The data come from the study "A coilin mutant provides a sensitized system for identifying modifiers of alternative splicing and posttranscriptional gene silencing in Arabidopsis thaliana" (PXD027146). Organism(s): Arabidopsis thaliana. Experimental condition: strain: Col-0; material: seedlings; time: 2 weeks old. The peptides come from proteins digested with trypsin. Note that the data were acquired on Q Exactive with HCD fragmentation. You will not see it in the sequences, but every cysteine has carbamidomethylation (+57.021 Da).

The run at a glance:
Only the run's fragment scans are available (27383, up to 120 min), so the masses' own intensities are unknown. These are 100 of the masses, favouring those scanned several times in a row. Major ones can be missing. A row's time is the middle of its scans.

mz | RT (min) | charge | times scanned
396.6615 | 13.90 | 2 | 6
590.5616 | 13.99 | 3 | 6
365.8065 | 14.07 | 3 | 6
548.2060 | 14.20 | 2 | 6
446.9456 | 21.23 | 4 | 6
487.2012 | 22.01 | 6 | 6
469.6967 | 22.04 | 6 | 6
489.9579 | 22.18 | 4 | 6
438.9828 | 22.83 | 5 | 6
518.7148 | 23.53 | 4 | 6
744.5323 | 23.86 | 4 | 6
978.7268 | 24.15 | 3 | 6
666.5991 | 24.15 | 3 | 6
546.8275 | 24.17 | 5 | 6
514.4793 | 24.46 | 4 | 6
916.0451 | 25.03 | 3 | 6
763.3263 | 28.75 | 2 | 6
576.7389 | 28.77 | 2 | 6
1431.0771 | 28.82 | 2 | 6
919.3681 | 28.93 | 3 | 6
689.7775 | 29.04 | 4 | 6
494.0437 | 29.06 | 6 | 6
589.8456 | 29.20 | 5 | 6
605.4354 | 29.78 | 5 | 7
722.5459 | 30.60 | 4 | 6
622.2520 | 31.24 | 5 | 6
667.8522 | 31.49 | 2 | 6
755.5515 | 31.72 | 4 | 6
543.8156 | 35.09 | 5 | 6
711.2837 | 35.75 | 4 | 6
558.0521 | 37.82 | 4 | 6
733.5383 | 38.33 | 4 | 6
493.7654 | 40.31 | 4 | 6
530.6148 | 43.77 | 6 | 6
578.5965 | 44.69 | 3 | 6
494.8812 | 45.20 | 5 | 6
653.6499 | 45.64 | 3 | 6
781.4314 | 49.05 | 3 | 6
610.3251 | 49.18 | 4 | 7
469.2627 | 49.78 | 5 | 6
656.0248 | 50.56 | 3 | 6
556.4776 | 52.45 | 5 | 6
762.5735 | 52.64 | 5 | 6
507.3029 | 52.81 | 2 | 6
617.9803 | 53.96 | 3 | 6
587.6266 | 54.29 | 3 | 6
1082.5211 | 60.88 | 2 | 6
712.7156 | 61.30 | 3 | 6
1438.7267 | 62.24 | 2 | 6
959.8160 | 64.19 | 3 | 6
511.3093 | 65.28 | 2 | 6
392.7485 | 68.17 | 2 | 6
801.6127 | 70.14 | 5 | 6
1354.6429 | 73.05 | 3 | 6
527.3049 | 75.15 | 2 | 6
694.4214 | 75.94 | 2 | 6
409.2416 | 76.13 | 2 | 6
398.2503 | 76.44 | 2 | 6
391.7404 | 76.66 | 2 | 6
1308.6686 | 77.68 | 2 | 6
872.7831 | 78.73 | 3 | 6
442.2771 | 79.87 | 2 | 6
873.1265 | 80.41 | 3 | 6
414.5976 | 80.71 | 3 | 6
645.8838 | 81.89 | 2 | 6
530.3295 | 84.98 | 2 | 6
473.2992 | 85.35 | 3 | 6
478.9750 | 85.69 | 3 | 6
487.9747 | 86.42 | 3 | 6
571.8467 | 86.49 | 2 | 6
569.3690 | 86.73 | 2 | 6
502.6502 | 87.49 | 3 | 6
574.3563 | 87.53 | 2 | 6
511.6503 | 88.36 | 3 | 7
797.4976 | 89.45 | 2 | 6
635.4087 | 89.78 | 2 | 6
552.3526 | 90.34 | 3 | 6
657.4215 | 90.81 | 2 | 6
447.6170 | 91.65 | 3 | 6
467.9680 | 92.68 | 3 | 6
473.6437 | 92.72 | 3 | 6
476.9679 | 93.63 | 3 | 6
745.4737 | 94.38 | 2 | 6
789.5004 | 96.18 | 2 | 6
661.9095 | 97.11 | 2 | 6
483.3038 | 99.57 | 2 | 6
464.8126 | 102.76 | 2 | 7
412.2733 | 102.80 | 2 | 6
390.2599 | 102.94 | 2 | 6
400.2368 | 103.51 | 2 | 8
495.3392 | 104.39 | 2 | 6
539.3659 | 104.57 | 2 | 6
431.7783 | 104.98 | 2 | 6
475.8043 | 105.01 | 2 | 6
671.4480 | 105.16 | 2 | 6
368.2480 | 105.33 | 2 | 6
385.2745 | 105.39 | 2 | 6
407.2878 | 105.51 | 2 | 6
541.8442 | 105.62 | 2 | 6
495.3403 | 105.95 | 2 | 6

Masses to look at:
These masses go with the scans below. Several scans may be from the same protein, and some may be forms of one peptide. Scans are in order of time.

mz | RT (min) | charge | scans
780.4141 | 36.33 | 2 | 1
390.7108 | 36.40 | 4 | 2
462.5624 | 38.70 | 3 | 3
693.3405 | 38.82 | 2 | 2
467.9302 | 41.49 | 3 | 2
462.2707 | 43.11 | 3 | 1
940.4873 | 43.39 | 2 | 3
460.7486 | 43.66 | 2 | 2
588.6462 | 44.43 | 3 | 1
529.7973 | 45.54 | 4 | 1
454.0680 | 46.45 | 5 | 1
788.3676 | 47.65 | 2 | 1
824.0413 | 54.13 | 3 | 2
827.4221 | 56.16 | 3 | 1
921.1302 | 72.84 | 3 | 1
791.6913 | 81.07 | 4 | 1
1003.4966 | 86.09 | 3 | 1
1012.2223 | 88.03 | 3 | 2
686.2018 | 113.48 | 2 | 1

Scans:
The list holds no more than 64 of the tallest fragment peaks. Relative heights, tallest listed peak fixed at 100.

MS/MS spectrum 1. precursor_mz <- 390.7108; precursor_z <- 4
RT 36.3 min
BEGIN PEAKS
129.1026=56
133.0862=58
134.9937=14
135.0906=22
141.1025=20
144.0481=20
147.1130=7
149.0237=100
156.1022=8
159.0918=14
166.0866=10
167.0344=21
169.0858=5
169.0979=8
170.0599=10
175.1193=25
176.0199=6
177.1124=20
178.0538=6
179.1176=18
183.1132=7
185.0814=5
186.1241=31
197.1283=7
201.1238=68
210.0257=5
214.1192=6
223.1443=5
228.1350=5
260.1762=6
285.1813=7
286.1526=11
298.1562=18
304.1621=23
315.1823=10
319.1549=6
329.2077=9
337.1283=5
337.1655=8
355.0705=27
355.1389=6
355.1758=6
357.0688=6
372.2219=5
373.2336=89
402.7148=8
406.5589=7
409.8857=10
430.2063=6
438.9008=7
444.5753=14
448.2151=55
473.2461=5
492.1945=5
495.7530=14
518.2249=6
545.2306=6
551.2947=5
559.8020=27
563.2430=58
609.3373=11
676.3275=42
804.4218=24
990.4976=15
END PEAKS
Explained peaks:
  175.1193 y(1) +R
  304.1621 y(2) +E
  448.2151 y(4) +GS
  563.2430 y(5) +D
  676.3275 y(6) +I
  804.4218 y(7) +K
  402.7148 y(7) 2+
  990.4976 y(8) +W
  495.7530 y(8) 2+
  559.8020 y(9) 2+ +K
  609.3373 y(10) 2+ +V
  406.5589 y(10) 3+
  444.5753 y(11) 3+ +N
  286.1526 y(2)-H2O
  430.2063 y(4)-H2O
  545.2306 y(5)-H2O
  551.2947 y(9)-NH3 2+
  201.1238 a(2)
  159.0918 immonium W
Candidate: DINVKWKIDGSER
P(correct): 0.99

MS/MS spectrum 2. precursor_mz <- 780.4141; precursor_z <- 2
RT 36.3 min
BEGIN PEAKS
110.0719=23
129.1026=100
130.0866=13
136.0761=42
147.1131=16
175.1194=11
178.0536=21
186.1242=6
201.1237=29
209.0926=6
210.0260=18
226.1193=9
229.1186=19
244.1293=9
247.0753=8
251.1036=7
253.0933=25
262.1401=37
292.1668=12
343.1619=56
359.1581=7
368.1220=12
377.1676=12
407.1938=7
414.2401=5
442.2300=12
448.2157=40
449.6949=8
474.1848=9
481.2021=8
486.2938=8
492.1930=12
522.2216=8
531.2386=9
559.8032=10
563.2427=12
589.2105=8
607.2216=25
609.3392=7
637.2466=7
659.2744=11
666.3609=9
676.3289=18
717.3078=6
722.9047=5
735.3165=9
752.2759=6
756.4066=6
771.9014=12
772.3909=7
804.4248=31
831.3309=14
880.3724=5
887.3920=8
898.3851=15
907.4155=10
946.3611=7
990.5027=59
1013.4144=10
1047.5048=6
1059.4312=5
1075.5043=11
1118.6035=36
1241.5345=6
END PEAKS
The same neutral mass as scan 1, at another charge and at about the same time. Recurring here: scan 1's y(1), y(4), y(5), y(6), y(7), y(8), y(9) 2+ and y(10) 2+.
Explained peaks:
  175.1194 y(1) +R
  448.2157 y(4) +GSE
  563.2427 y(5) +D
  676.3289 y(6) +I
  804.4248 y(7) +K
  990.5027 y(8) +W
  1118.6035 y(9) +K
  559.8032 y(9) 2+
  609.3392 y(10) 2+ +V
  666.3609 y(11) 2+ +N
  722.9047 y(12) 2+ +I
  229.1186 b(2) +DI
  343.1619 b(3) +N
  442.2300 b(4) +V
  756.4066 b(6) +KW
  201.1237 a(2)
  771.9014 parent-NH3 2+
Candidate: DINVKWKIDGSER
P(correct): 0.99

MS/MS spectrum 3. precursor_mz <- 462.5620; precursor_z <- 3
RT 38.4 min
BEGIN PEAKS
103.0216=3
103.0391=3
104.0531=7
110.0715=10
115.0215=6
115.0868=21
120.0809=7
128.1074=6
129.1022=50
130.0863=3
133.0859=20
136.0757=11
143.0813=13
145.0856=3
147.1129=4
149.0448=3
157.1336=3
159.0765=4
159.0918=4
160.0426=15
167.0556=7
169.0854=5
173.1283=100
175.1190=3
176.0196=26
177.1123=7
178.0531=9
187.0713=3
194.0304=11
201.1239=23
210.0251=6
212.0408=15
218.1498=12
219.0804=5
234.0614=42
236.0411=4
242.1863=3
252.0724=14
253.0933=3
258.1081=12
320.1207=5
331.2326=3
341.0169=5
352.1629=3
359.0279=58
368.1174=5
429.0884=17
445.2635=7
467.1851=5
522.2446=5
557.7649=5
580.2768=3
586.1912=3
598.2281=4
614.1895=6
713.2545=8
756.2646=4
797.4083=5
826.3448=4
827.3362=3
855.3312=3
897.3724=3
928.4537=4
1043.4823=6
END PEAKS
Explained peaks:
  218.1498 y(2) +KA
  331.2326 y(3) +L
  797.4083 y(7)
  928.4537 y(8) +M
  1043.4823 y(9) +D
  522.2446 y(9) 2+
  557.7649 y(10) 2+ +A
  201.1239 b(2) +SL
  173.1283 a(2)
  258.1081 internal-AAD
  352.1629 internal-DHV
  368.1174 internal-DDH
  467.1851 internal-DDHV
  104.0531 immonium M
  110.0715 immonium H
Candidate: SLAADMDDHVLKA
P(correct): 0.99

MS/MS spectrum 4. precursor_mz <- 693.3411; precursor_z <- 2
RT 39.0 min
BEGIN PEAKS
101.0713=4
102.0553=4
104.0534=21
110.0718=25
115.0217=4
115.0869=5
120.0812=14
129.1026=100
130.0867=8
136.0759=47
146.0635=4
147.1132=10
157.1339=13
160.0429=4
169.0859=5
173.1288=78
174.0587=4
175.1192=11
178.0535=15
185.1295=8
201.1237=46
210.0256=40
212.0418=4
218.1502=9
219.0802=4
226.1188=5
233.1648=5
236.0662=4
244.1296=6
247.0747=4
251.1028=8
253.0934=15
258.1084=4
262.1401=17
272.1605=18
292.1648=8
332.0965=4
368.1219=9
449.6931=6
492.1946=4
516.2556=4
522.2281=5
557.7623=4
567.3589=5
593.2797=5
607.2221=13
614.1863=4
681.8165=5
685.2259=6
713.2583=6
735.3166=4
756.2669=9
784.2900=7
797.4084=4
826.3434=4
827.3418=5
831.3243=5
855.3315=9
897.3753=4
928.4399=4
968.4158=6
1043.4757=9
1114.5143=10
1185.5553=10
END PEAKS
Same neutral mass as scan 3, in a different charge state. Recurring here: scan 3's b(2), y(2), y(7), y(8), y(9) and y(10) 2+.
Explained peaks:
  218.1502 y(2) +KA
  567.3589 y(5) +HVL
  797.4084 y(7) +DD
  928.4399 y(8) +M
  1043.4757 y(9) +D
  1114.5143 y(10) +A
  557.7623 y(10) 2+
  1185.5553 y(11) +A
  593.2797 y(11) 2+
  201.1237 b(2) +SL
  272.1605 b(3) +A
  173.1288 a(2)
  258.1084 internal-AAD
  104.0534 immonium M
  110.0718 immonium H
Candidate: SLAADMDDHVLKA
P(correct): 0.99

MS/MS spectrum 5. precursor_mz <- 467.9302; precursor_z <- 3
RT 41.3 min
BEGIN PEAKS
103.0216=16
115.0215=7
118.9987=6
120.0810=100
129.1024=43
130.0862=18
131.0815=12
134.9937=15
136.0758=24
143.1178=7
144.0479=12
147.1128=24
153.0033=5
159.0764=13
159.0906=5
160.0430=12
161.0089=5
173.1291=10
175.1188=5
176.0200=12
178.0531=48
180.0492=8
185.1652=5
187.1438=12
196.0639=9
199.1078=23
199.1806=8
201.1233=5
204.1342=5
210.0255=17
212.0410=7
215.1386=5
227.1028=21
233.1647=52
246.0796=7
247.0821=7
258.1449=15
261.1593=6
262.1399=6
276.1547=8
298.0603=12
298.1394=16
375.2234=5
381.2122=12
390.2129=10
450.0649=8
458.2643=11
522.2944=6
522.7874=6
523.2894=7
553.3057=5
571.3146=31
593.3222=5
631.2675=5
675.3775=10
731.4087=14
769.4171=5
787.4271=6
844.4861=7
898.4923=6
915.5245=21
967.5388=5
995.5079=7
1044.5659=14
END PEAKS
Explained peaks:
  147.1128 y(1) +K
  276.1547 y(2) +E
  731.4087 y(6)
  844.4861 y(7) +I
  915.5245 y(8) +A
  458.2643 y(8) 2+
  1044.5659 y(9) +E
  522.7874 y(9) 2+
  571.3146 y(10) 2+ +P
  381.2122 y(10) 3+
  261.1593 b(2) +FI
  129.1024 y(1)-H2O
  130.0862 y(1)-NH3
  258.1449 y(2)-H2O
  898.4923 y(8)-NH3
  233.1647 a(2)
  298.1394 internal-PEA
  120.0810 immonium F
  523.2894 y(9) 2+ isotope
Candidate: FIPEAIGREIEK
P(correct): 0.99

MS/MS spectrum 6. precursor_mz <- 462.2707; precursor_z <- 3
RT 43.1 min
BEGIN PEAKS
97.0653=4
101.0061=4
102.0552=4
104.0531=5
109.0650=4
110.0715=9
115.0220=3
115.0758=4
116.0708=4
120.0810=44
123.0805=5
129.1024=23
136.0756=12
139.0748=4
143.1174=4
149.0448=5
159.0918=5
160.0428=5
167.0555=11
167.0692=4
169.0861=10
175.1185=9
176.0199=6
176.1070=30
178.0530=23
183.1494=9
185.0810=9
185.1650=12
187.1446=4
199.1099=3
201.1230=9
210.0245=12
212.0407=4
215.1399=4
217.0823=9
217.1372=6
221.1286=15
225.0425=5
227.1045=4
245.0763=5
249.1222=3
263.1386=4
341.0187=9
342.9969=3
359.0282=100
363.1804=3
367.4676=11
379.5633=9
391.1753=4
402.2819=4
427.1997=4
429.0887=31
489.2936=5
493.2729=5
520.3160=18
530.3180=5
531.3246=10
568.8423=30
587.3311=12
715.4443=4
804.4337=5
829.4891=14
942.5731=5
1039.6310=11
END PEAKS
Explained peaks:
  175.1185 y(1) +R
  402.2819 y(3) +KV
  531.3246 y(4) +E
  715.4443 y(6) +AI
  829.4891 y(7) +N
  942.5731 y(8) +L
  1039.6310 y(9) +P
  520.3160 y(9) 2+
  568.8423 y(10) 2+ +P
  379.5633 y(10) 3+
  249.1222 b(2) +FT
  221.1286 a(2)
  493.2729 internal-PPLNA
  102.0552 immonium E
  120.0810 immonium F
Candidate: FTPPLNAIEKVR
P(correct): 0.99

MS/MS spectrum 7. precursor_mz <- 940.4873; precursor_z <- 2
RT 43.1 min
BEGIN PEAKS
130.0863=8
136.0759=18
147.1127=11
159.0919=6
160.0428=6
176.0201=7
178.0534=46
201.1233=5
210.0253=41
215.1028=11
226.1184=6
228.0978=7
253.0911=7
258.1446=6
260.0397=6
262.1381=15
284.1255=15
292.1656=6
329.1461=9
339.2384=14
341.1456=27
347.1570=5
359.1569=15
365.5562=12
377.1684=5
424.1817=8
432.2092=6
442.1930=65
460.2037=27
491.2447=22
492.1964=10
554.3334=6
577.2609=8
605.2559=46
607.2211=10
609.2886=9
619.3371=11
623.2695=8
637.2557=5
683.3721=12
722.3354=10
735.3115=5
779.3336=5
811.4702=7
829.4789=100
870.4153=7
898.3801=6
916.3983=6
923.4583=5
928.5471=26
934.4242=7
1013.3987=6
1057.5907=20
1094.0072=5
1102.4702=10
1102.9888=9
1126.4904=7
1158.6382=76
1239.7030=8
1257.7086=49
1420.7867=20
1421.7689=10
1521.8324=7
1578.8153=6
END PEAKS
Explained peaks:
  147.1127 y(1) +K
  491.2447 y(5)
  619.3371 y(6) +K
  829.4789 y(8) +PL
  928.5471 y(9) +V
  1057.5907 y(10) +E
  1158.6382 y(11) +T
  1257.7086 y(12) +V
  215.1028 b(2) +(+42.01)-AT
  359.1569 b(4) +SG
  460.2037 b(5) +T
  623.2695 b(6) +Y
  722.3354 b(7) +V
  130.0863 y(1)-NH3
  258.1446 y(2)-H2O
  811.4702 y(8)-H2O
  1239.7030 y(12)-H2O
  284.1255 b(3)-H2O
  341.1456 b(4)-H2O
  442.1930 b(5)-H2O
  605.2559 b(6)-H2O
  934.4242 b(9)-H2O
  432.2092 a(5)
  201.1233 internal-VT
  339.2384 internal-PLK
  347.1570 internal-TSGT
  554.3334 internal-PLKGSA
  136.0759 immonium Y
Candidate: (+42.01)-ATSGTYVTEVPLKGSAEK
P(correct): 0.99

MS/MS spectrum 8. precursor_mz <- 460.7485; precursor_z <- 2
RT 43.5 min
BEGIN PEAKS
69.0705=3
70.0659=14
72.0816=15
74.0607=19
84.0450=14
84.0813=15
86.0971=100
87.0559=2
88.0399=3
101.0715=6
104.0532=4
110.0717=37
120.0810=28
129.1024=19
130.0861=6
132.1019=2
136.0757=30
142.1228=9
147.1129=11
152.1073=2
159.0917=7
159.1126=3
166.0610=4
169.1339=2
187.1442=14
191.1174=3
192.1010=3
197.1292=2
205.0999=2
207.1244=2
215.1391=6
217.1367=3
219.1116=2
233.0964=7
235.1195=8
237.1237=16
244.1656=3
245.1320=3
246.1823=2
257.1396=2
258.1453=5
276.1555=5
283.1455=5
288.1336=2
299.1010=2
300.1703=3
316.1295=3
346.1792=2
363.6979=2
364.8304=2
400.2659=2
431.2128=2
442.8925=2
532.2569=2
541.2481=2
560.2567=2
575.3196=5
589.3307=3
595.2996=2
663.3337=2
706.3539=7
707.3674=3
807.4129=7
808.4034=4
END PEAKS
Explained peaks:
  147.1129 y(1) +K
  276.1555 y(2) +E
  575.3196 y(4) +IW
  706.3539 y(5) +M
  807.4129 y(6) +T
  215.1391 b(2) +IT
  346.1792 b(3) +M
  129.1024 y(1)-H2O
  130.0861 y(1)-NH3
  258.1453 y(2)-H2O
  197.1292 b(2)-H2O
  187.1442 a(2)
  431.2128 internal-MIW
  532.2569 internal-TMIW
  560.2567 internal-MIWE
  74.0607 immonium T
  84.0450 immonium E-H2O
  84.0813 immonium K-NH3
  86.0971 immonium L/I
  104.0532 immonium M
  159.0917 immonium W
Candidate: ITMIWEK
P(correct): 0.98

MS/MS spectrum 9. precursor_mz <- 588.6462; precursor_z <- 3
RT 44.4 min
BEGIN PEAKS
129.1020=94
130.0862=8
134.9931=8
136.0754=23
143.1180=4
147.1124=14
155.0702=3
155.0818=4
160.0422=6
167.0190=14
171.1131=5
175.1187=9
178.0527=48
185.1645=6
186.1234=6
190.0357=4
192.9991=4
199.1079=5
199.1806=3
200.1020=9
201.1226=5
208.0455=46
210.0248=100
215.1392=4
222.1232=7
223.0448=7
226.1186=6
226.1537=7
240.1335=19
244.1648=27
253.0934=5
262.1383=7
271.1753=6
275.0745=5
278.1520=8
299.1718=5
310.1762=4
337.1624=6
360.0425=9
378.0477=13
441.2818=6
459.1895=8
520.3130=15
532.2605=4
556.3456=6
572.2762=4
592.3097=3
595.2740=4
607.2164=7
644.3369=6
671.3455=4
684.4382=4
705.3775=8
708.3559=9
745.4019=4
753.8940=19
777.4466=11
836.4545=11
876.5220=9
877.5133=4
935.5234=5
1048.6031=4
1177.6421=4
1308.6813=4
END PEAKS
Explained peaks:
  147.1124 y(1) +K
  278.1520 y(2) +M
  595.2740 y(5) +TSE
  708.3559 y(6) +L
  836.4545 y(7) +K
  935.5234 y(8) +V
  1048.6031 y(9) +L
  1177.6421 y(10) +E
  1308.6813 y(11) +M
  705.3775 y(12) 2+ +T
  753.8940 y(13) 2+ +P
  129.1020 y(1)-H2O
  130.0862 y(1)-NH3
  240.1335 b(2)-H2O
Candidate: EKPTMELVKLTSEMK
P(correct): 0.99
Likely interfering peptide: AGAVVSGIPLYK, charge 2, m/z 587.85; its peaks: b(3) 200.1020, b(4) 299.1718, y(2) 310.1762, y(4) 520.3130, y(7) 777.4466

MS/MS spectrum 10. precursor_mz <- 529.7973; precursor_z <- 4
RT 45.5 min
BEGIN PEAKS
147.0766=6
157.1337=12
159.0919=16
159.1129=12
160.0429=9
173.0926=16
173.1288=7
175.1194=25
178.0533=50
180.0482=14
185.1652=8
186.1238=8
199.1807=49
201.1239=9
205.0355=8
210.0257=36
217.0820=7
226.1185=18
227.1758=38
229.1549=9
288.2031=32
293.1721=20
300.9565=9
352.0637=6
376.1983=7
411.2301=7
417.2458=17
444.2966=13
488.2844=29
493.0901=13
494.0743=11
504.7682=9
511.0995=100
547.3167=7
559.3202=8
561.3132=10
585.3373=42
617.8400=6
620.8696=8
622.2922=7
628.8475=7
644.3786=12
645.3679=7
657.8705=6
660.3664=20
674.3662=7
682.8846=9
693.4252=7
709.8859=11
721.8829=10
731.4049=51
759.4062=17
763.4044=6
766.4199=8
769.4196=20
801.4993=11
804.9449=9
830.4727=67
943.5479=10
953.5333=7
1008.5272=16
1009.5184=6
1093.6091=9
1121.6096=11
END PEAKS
Explained peaks:
  175.1194 y(1) +R
  417.2458 y(3) +LE
  488.2844 y(4) +A
  585.3373 y(5) +P
  293.1721 y(5) 2+
  682.8846 y(12) 2+
  804.9449 y(14) 2+ +PF
  186.1238 b(2) +GK
  411.2301 b(4) +PQ
  674.3662 b(12) 2+
  709.8859 b(13) 2+ +A
  766.4199 b(14) 2+ +L
Candidate: GKPQPPFDQVRPALPALER
P(correct): 0.98

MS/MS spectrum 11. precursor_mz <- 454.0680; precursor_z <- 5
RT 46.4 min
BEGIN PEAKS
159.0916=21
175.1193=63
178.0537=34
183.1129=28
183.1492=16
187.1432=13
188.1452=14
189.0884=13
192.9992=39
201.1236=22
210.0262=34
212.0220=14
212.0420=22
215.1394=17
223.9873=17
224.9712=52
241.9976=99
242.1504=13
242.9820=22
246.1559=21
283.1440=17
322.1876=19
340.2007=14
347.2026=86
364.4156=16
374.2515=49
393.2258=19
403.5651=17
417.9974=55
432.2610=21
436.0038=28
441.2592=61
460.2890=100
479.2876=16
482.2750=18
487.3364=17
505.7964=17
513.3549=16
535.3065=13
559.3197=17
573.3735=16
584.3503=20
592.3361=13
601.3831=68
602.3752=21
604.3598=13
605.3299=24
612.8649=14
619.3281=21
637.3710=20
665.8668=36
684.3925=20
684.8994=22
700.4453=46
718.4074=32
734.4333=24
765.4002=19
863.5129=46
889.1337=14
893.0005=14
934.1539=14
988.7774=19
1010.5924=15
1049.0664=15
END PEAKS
Explained peaks:
  175.1193 y(1) +R
  374.2515 y(3) +AK
  487.3364 y(4) +L
  601.3831 y(5) +N
  700.4453 y(6) +V
  863.5129 y(7) +Y
  432.2610 y(7) 2+
  1010.5924 y(8) +F
  505.7964 y(8) 2+
  684.3925 y(11) 2+ +PLF
  718.4074 y(18) 3+
  242.1504 b(2) +IQ
  584.3503 y(5)-NH3
  441.2592 b(8)-H2O 2+
  684.8994 y(11) 2+ isotope
Candidate: IQVSNTKKPLFFYVNLAKR
P(correct): 0.99
Likely interfering peptide: PKQIHEIKDFLLTAR, charge 4, m/z 453.01; its peaks: y(2) 246.1559, y(3) 347.2026, y(4) 460.2890, y(5) 573.3735, b(5) 604.3598

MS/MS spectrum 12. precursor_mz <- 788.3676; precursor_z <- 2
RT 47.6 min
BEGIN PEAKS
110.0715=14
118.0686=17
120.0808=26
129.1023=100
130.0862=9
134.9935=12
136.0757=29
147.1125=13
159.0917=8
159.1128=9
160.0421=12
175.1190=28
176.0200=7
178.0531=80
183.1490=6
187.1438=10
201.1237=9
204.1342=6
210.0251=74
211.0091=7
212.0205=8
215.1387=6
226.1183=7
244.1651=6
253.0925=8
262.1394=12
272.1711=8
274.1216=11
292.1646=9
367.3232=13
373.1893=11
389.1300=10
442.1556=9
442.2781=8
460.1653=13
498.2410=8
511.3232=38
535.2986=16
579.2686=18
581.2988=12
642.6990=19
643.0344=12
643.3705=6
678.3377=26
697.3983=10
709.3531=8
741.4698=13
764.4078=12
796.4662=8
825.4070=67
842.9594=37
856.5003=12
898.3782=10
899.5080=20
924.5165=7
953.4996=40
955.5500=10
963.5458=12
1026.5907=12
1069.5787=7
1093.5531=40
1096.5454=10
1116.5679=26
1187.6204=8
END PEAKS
Explained peaks:
  175.1190 y(1) +R
  272.1711 y(2) +P
  579.2686 y(4) +FC
  678.3377 y(5) +V
  825.4070 y(6) +F
  953.4996 y(7) +K
  1116.5679 y(8) +Y
  389.1300 b(4)
  460.1653 b(5) +A
  442.1556 b(5)-H2O
  120.0808 immonium F
  136.0757 immonium Y
Candidate: SGEDAYKFVFCPR
P(correct): 0.99

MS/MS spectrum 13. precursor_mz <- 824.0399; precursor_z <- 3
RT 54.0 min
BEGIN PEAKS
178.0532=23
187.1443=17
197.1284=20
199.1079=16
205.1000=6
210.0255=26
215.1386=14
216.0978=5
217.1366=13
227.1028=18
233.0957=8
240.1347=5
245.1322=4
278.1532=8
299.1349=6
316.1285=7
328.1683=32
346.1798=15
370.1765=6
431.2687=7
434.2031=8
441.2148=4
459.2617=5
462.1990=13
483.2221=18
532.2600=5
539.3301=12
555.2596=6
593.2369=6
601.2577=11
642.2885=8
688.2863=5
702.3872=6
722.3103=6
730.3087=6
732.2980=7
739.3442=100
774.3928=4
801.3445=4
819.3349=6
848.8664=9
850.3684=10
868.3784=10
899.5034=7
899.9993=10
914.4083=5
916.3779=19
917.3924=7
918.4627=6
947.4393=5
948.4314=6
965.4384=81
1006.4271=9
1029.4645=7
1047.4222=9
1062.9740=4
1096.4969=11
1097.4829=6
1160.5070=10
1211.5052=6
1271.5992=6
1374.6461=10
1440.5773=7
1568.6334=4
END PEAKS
Explained peaks:
  278.1532 y(2) +MK
  441.2148 y(3) +Y
  555.2596 y(4) +N
  642.2885 y(5) +S
  739.3442 y(6) +P
  370.1765 y(6) 2+
  868.3784 y(7) +E
  965.4384 y(8) +P
  483.2221 y(8) 2+
  1211.5052 y(10) +DM
  1440.5773 y(12) +ND
  1568.6334 y(13) +Q
  848.8664 y(14) 2+ +K
  1006.4271 y(16) 2+ +WE
  1062.9740 y(17) 2+ +I
  215.1386 b(2) +IT
  346.1798 b(3) +M
  459.2617 b(4) +I
  774.3928 b(6) +WE
  1374.6461 b(11)
  722.3103 y(6)-NH3
  850.3684 y(7)-H2O
  197.1284 b(2)-H2O
  328.1683 b(3)-H2O
  187.1443 a(2)
  431.2687 a(4)
  199.1079 internal-PE-CO
  205.1000 internal-TM-CO
  217.1366 internal-MI-CO
  227.1028 internal-PE
  233.0957 internal-TM
  245.1322 internal-MI
  299.1349 internal-PSN
  316.1285 internal-WE
  462.1990 internal-PSNY
  532.2600 internal-TMIW
  593.2369 internal-PSNYM
Candidate: ITMIWEKQNDDMPEPSNYMK
P(correct): 0.99

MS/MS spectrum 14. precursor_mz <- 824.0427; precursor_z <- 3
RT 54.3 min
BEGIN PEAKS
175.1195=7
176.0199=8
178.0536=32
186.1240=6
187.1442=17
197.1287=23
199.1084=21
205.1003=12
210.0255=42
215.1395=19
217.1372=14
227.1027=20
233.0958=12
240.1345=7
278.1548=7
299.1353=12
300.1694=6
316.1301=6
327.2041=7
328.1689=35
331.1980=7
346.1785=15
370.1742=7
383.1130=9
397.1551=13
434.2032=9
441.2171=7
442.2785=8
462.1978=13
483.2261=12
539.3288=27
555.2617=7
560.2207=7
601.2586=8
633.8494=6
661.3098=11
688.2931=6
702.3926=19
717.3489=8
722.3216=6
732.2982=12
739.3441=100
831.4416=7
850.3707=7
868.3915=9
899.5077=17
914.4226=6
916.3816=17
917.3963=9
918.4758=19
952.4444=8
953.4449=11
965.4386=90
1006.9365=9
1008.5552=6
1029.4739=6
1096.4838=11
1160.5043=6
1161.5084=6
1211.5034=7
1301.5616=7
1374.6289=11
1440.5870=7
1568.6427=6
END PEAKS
The same precursor as scan 13 and at about the same time. Shared peaks include that scan's y(6), y(6) 2+, y(7), y(8), y(8) 2+, y(10), y(12) and y(13).
Explained peaks:
  278.1548 y(2) +MK
  441.2171 y(3) +Y
  555.2617 y(4) +N
  739.3441 y(6) +PS
  370.1742 y(6) 2+
  868.3915 y(7) +E
  965.4386 y(8) +P
  483.2261 y(8) 2+
  1096.4838 y(9) +M
  1211.5034 y(10) +D
  1440.5870 y(12) +ND
  1568.6427 y(13) +Q
  215.1395 b(2) +IT
  346.1785 b(3) +M
  1374.6289 b(11)
  722.3216 y(6)-NH3
  850.3707 y(7)-H2O
  197.1287 b(2)-H2O
  328.1689 b(3)-H2O
  1006.9365 b(17)-NH3 2+
  187.1442 a(2)
  199.1084 internal-PE-CO
  205.1003 internal-TM-CO
  227.1027 internal-PE
  233.0958 internal-TM
  299.1353 internal-PSN
  300.1694 internal-IW
  316.1301 internal-WE
  462.1978 internal-PSNY
  688.2931 internal-PEPSNY
Candidate: ITMIWEKQNDDMPEPSNYMK
P(correct): 0.99

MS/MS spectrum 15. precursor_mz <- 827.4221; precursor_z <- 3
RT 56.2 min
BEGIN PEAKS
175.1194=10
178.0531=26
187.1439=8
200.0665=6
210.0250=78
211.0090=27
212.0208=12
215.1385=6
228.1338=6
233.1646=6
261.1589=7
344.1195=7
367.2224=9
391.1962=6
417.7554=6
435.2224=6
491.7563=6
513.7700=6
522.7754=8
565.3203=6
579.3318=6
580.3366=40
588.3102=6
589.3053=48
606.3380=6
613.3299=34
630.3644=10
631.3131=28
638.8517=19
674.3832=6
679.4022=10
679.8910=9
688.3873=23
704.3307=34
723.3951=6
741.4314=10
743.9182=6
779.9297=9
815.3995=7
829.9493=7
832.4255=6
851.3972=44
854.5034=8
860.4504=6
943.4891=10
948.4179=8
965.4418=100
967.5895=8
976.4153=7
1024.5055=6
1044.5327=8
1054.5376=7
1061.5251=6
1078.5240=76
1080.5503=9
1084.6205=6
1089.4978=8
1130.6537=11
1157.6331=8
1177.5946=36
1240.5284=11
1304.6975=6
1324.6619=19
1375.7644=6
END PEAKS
Explained peaks:
  631.3131 y(5)
  1044.5327 y(9)
  522.7754 y(9) 2+
  1157.6331 y(10) +L
  579.3318 y(10) 2+
  1304.6975 y(11) +F
  1375.7644 y(12) +A
  688.3873 y(12) 2+
  832.4255 y(14) 2+ +CK
  513.7700 y(9)-H2O 2+
  743.9182 y(13)-NH3 2+
Candidate: FGNLGPACCKAFLDAKVNCIPK
P(correct): 0.55
Runners-up: AVCMISNSTSVAEKENSQRLVR as its M+1 isotope, 0.15; anything else, 0.30
The evidence is split between these peptides.

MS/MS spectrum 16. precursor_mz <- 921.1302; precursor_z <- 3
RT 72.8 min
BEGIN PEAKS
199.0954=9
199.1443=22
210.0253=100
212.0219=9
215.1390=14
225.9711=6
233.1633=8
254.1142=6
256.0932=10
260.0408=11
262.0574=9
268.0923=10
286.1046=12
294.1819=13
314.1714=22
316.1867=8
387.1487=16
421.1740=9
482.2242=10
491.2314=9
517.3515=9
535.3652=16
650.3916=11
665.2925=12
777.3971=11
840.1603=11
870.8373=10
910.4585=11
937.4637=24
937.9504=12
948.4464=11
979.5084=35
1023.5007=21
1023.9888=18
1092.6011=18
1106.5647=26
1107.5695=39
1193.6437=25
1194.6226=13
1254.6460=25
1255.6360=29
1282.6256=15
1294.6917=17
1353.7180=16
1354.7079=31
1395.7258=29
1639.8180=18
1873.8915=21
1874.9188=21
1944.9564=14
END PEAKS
Explained peaks:
  294.1819 y(2) +FK
  535.3652 y(4) +KL
  650.3916 y(5) +D
  979.5084 y(8) +DDV
  1092.6011 y(9) +L
  1193.6437 y(10) +T
  1294.6917 y(11) +T
  1395.7258 y(12) +T
  1639.8180 y(14) +DE
  1873.8915 y(16) +SF
  937.4637 y(16) 2+
  1944.9564 y(17) +A
  1023.5007 y(18) 2+ +T
  199.1443 b(2) +VV
  314.1714 b(3) +D
  517.3515 y(4)-H2O
  316.1867 internal-TTI
  421.1740 internal-ASFD
Candidate: VVDSTTITASFDETTTLDDVDKLFK
P(correct): 0.99

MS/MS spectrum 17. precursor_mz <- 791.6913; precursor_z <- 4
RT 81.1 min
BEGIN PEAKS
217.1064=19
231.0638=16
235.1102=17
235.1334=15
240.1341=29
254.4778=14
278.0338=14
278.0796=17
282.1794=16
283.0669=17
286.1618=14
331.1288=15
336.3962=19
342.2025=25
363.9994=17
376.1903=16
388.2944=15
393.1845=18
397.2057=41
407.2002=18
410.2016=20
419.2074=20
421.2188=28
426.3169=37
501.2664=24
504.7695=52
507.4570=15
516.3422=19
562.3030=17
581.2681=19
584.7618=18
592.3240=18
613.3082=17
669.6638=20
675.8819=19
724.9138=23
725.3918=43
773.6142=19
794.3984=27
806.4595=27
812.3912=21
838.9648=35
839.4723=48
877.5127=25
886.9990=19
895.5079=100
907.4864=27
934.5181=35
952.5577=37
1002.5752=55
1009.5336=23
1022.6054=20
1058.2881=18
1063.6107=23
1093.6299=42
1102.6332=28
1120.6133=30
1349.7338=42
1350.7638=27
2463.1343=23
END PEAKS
Explained peaks:
  388.2944 y(3) +LKK
  516.3422 y(4) +Q
  1022.6054 y(8)
  1093.6299 y(9) +A
  1349.7338 y(11) +QQ
  724.9138 y(12) 2+ +V
  838.9648 y(14) 2+ +DL
  895.5079 y(15) 2+ +L
  1002.5752 y(17) 2+ +TI
  1102.6332 y(19) 2+ +SI
  235.1102 b(2) +AY
  886.9990 y(15)-NH3 2+
  1350.7638 y(24)-H2O 2+
  613.3082 b(6)-H2O
  282.1794 internal-PLA
  342.2025 internal-ILD
  397.2057 internal-PLAD
  839.4723 y(14) 2+ isotope
Candidate: AYPLADSQLSITILDLVQQATNYKQLKK as its M+1 isotope
P(correct): 0.90

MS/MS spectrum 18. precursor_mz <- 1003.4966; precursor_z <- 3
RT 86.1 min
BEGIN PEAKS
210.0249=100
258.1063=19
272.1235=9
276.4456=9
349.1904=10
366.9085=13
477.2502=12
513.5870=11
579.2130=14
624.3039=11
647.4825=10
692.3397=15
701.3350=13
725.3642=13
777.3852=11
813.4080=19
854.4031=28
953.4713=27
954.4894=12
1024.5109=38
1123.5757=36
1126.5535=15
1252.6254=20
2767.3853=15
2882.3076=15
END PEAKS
Explained peaks:
  349.1904 y(3) +MAK
  477.2502 y(5) +GA
  725.3642 y(7) +TF
  854.4031 y(8) +E
  953.4713 y(9) +V
  1024.5109 y(10) +A
  1123.5757 y(11) +V
  1252.6254 y(12) +E
  813.4080 b(7)
  1126.5535 b(10) +IAE
  692.3397 b(13) 2+ +AAD
  258.1063 internal-EQ
  272.1235 internal-AEA
Candidate: IKEEQGQIAEAADLMQEVAVETFGAMAK as its M+1 isotope
P(correct): 0.90

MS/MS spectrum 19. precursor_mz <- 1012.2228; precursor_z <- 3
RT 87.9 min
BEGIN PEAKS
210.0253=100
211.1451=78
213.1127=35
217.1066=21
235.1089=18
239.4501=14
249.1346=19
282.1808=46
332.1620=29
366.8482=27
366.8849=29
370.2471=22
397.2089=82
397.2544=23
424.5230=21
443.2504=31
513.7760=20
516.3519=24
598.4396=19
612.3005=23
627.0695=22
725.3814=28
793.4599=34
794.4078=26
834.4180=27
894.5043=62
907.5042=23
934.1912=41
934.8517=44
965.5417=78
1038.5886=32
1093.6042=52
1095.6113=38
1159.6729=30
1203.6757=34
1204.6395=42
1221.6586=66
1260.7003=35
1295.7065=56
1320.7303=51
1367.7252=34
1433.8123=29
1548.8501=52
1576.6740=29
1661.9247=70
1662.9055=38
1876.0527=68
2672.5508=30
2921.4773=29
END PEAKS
Explained peaks:
  516.3519 y(4)
  793.4599 y(6) +NY
  894.5043 y(7) +T
  965.5417 y(8) +A
  1093.6042 y(9) +Q
  1221.6586 y(10) +Q
  1320.7303 y(11) +V
  1433.8123 y(12) +L
  1548.8501 y(13) +D
  1661.9247 y(14) +L
  1876.0527 y(16) +TI
  1038.5886 y(18) 2+ +SI
  1295.7065 y(23) 2+
  934.1912 y(25) 3+ +PL
  235.1089 b(2) +AY
  332.1620 b(3) +P
  370.2471 y(3)-H2O
  1204.6395 y(10)-NH3
  211.1451 internal-PL
  282.1808 internal-PLA
  397.2089 internal-PLAD
  443.2504 internal-TILD
  612.3005 internal-PLADSQ
Candidate: AYPLADSQLSITILDLVQQATNYKQLK
P(correct): 0.99

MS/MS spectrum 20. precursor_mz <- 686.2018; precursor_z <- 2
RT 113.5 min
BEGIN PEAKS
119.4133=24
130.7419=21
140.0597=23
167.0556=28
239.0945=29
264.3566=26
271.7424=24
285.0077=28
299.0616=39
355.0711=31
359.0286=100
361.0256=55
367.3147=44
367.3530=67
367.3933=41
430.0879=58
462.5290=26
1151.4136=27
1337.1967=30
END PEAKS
Explained peaks: no assignments
Candidate: unassigned

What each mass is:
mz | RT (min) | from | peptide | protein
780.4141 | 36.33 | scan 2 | DINVKWKIDGSER | -
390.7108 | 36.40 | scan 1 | DINVKWKIDGSER | -
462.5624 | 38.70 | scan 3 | SLAADMDDHVLKA | MLP328
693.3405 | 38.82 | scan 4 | SLAADMDDHVLKA | MLP328
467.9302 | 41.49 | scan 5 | FIPEAIGREIEK | RPS3AA (or a close relative)
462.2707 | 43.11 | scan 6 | FTPPLNAIEKVR | HAG2
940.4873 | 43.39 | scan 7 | (+42.01)-ATSGTYVTEVPLKGSAEK | MLP328
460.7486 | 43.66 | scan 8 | ITMIWEK | MLP328 (or a close relative)
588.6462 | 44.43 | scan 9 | EKPTMELVKLTSEMK | RPL13B
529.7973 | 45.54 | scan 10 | GKPQPPFDQVRPALPALER | IMPA2
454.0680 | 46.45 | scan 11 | IQVSNTKKPLFFYVNLAKR | IRP5
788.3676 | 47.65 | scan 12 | SGEDAYKFVFCPR | KTI4
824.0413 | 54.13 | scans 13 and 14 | ITMIWEKQNDDMPEPSNYMK | MLP328
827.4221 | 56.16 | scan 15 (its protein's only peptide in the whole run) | FGNLGPACCKAFLDAKVNCIPK (uncertain) | Cysteine rich peptide (A8MS80), if the peptide is right (rests on one peptide)
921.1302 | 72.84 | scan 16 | VVDSTTITASFDETTTLDDVDKLFK | GLDP1
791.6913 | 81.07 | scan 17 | AYPLADSQLSITILDLVQQATNYKQLKK as its M+1 isotope | Ribosomal protein L7Ae/L30e/S12e/Gadd45 family protein (F4K455)
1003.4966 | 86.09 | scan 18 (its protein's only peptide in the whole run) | IKEEQGQIAEAADLMQEVAVETFGAMAK as its M+1 isotope | RPN5A (rests on one peptide)
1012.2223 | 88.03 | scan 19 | AYPLADSQLSITILDLVQQATNYKQLK | Ribosomal protein L7Ae/L30e/S12e/Gadd45 family protein (F4K455)
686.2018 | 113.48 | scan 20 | unknown | -

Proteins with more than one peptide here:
- Scans 3, 4, 7, 8, 13 and 14: 4 peptides of MLP-like protein 328 (MLP328, Q9ZVF3). These scans cover residues 2-19, 116-135 and 139-151 of its 151 residues. 1 of the peptides could also come from a close relative.
- Scans 17 and 19: 2 peptides of Ribosomal protein L7Ae/L30e/S12e/Gadd45 family protein (At5g20160, F4K455). These scans cover residues 10-37 of its 160 residues.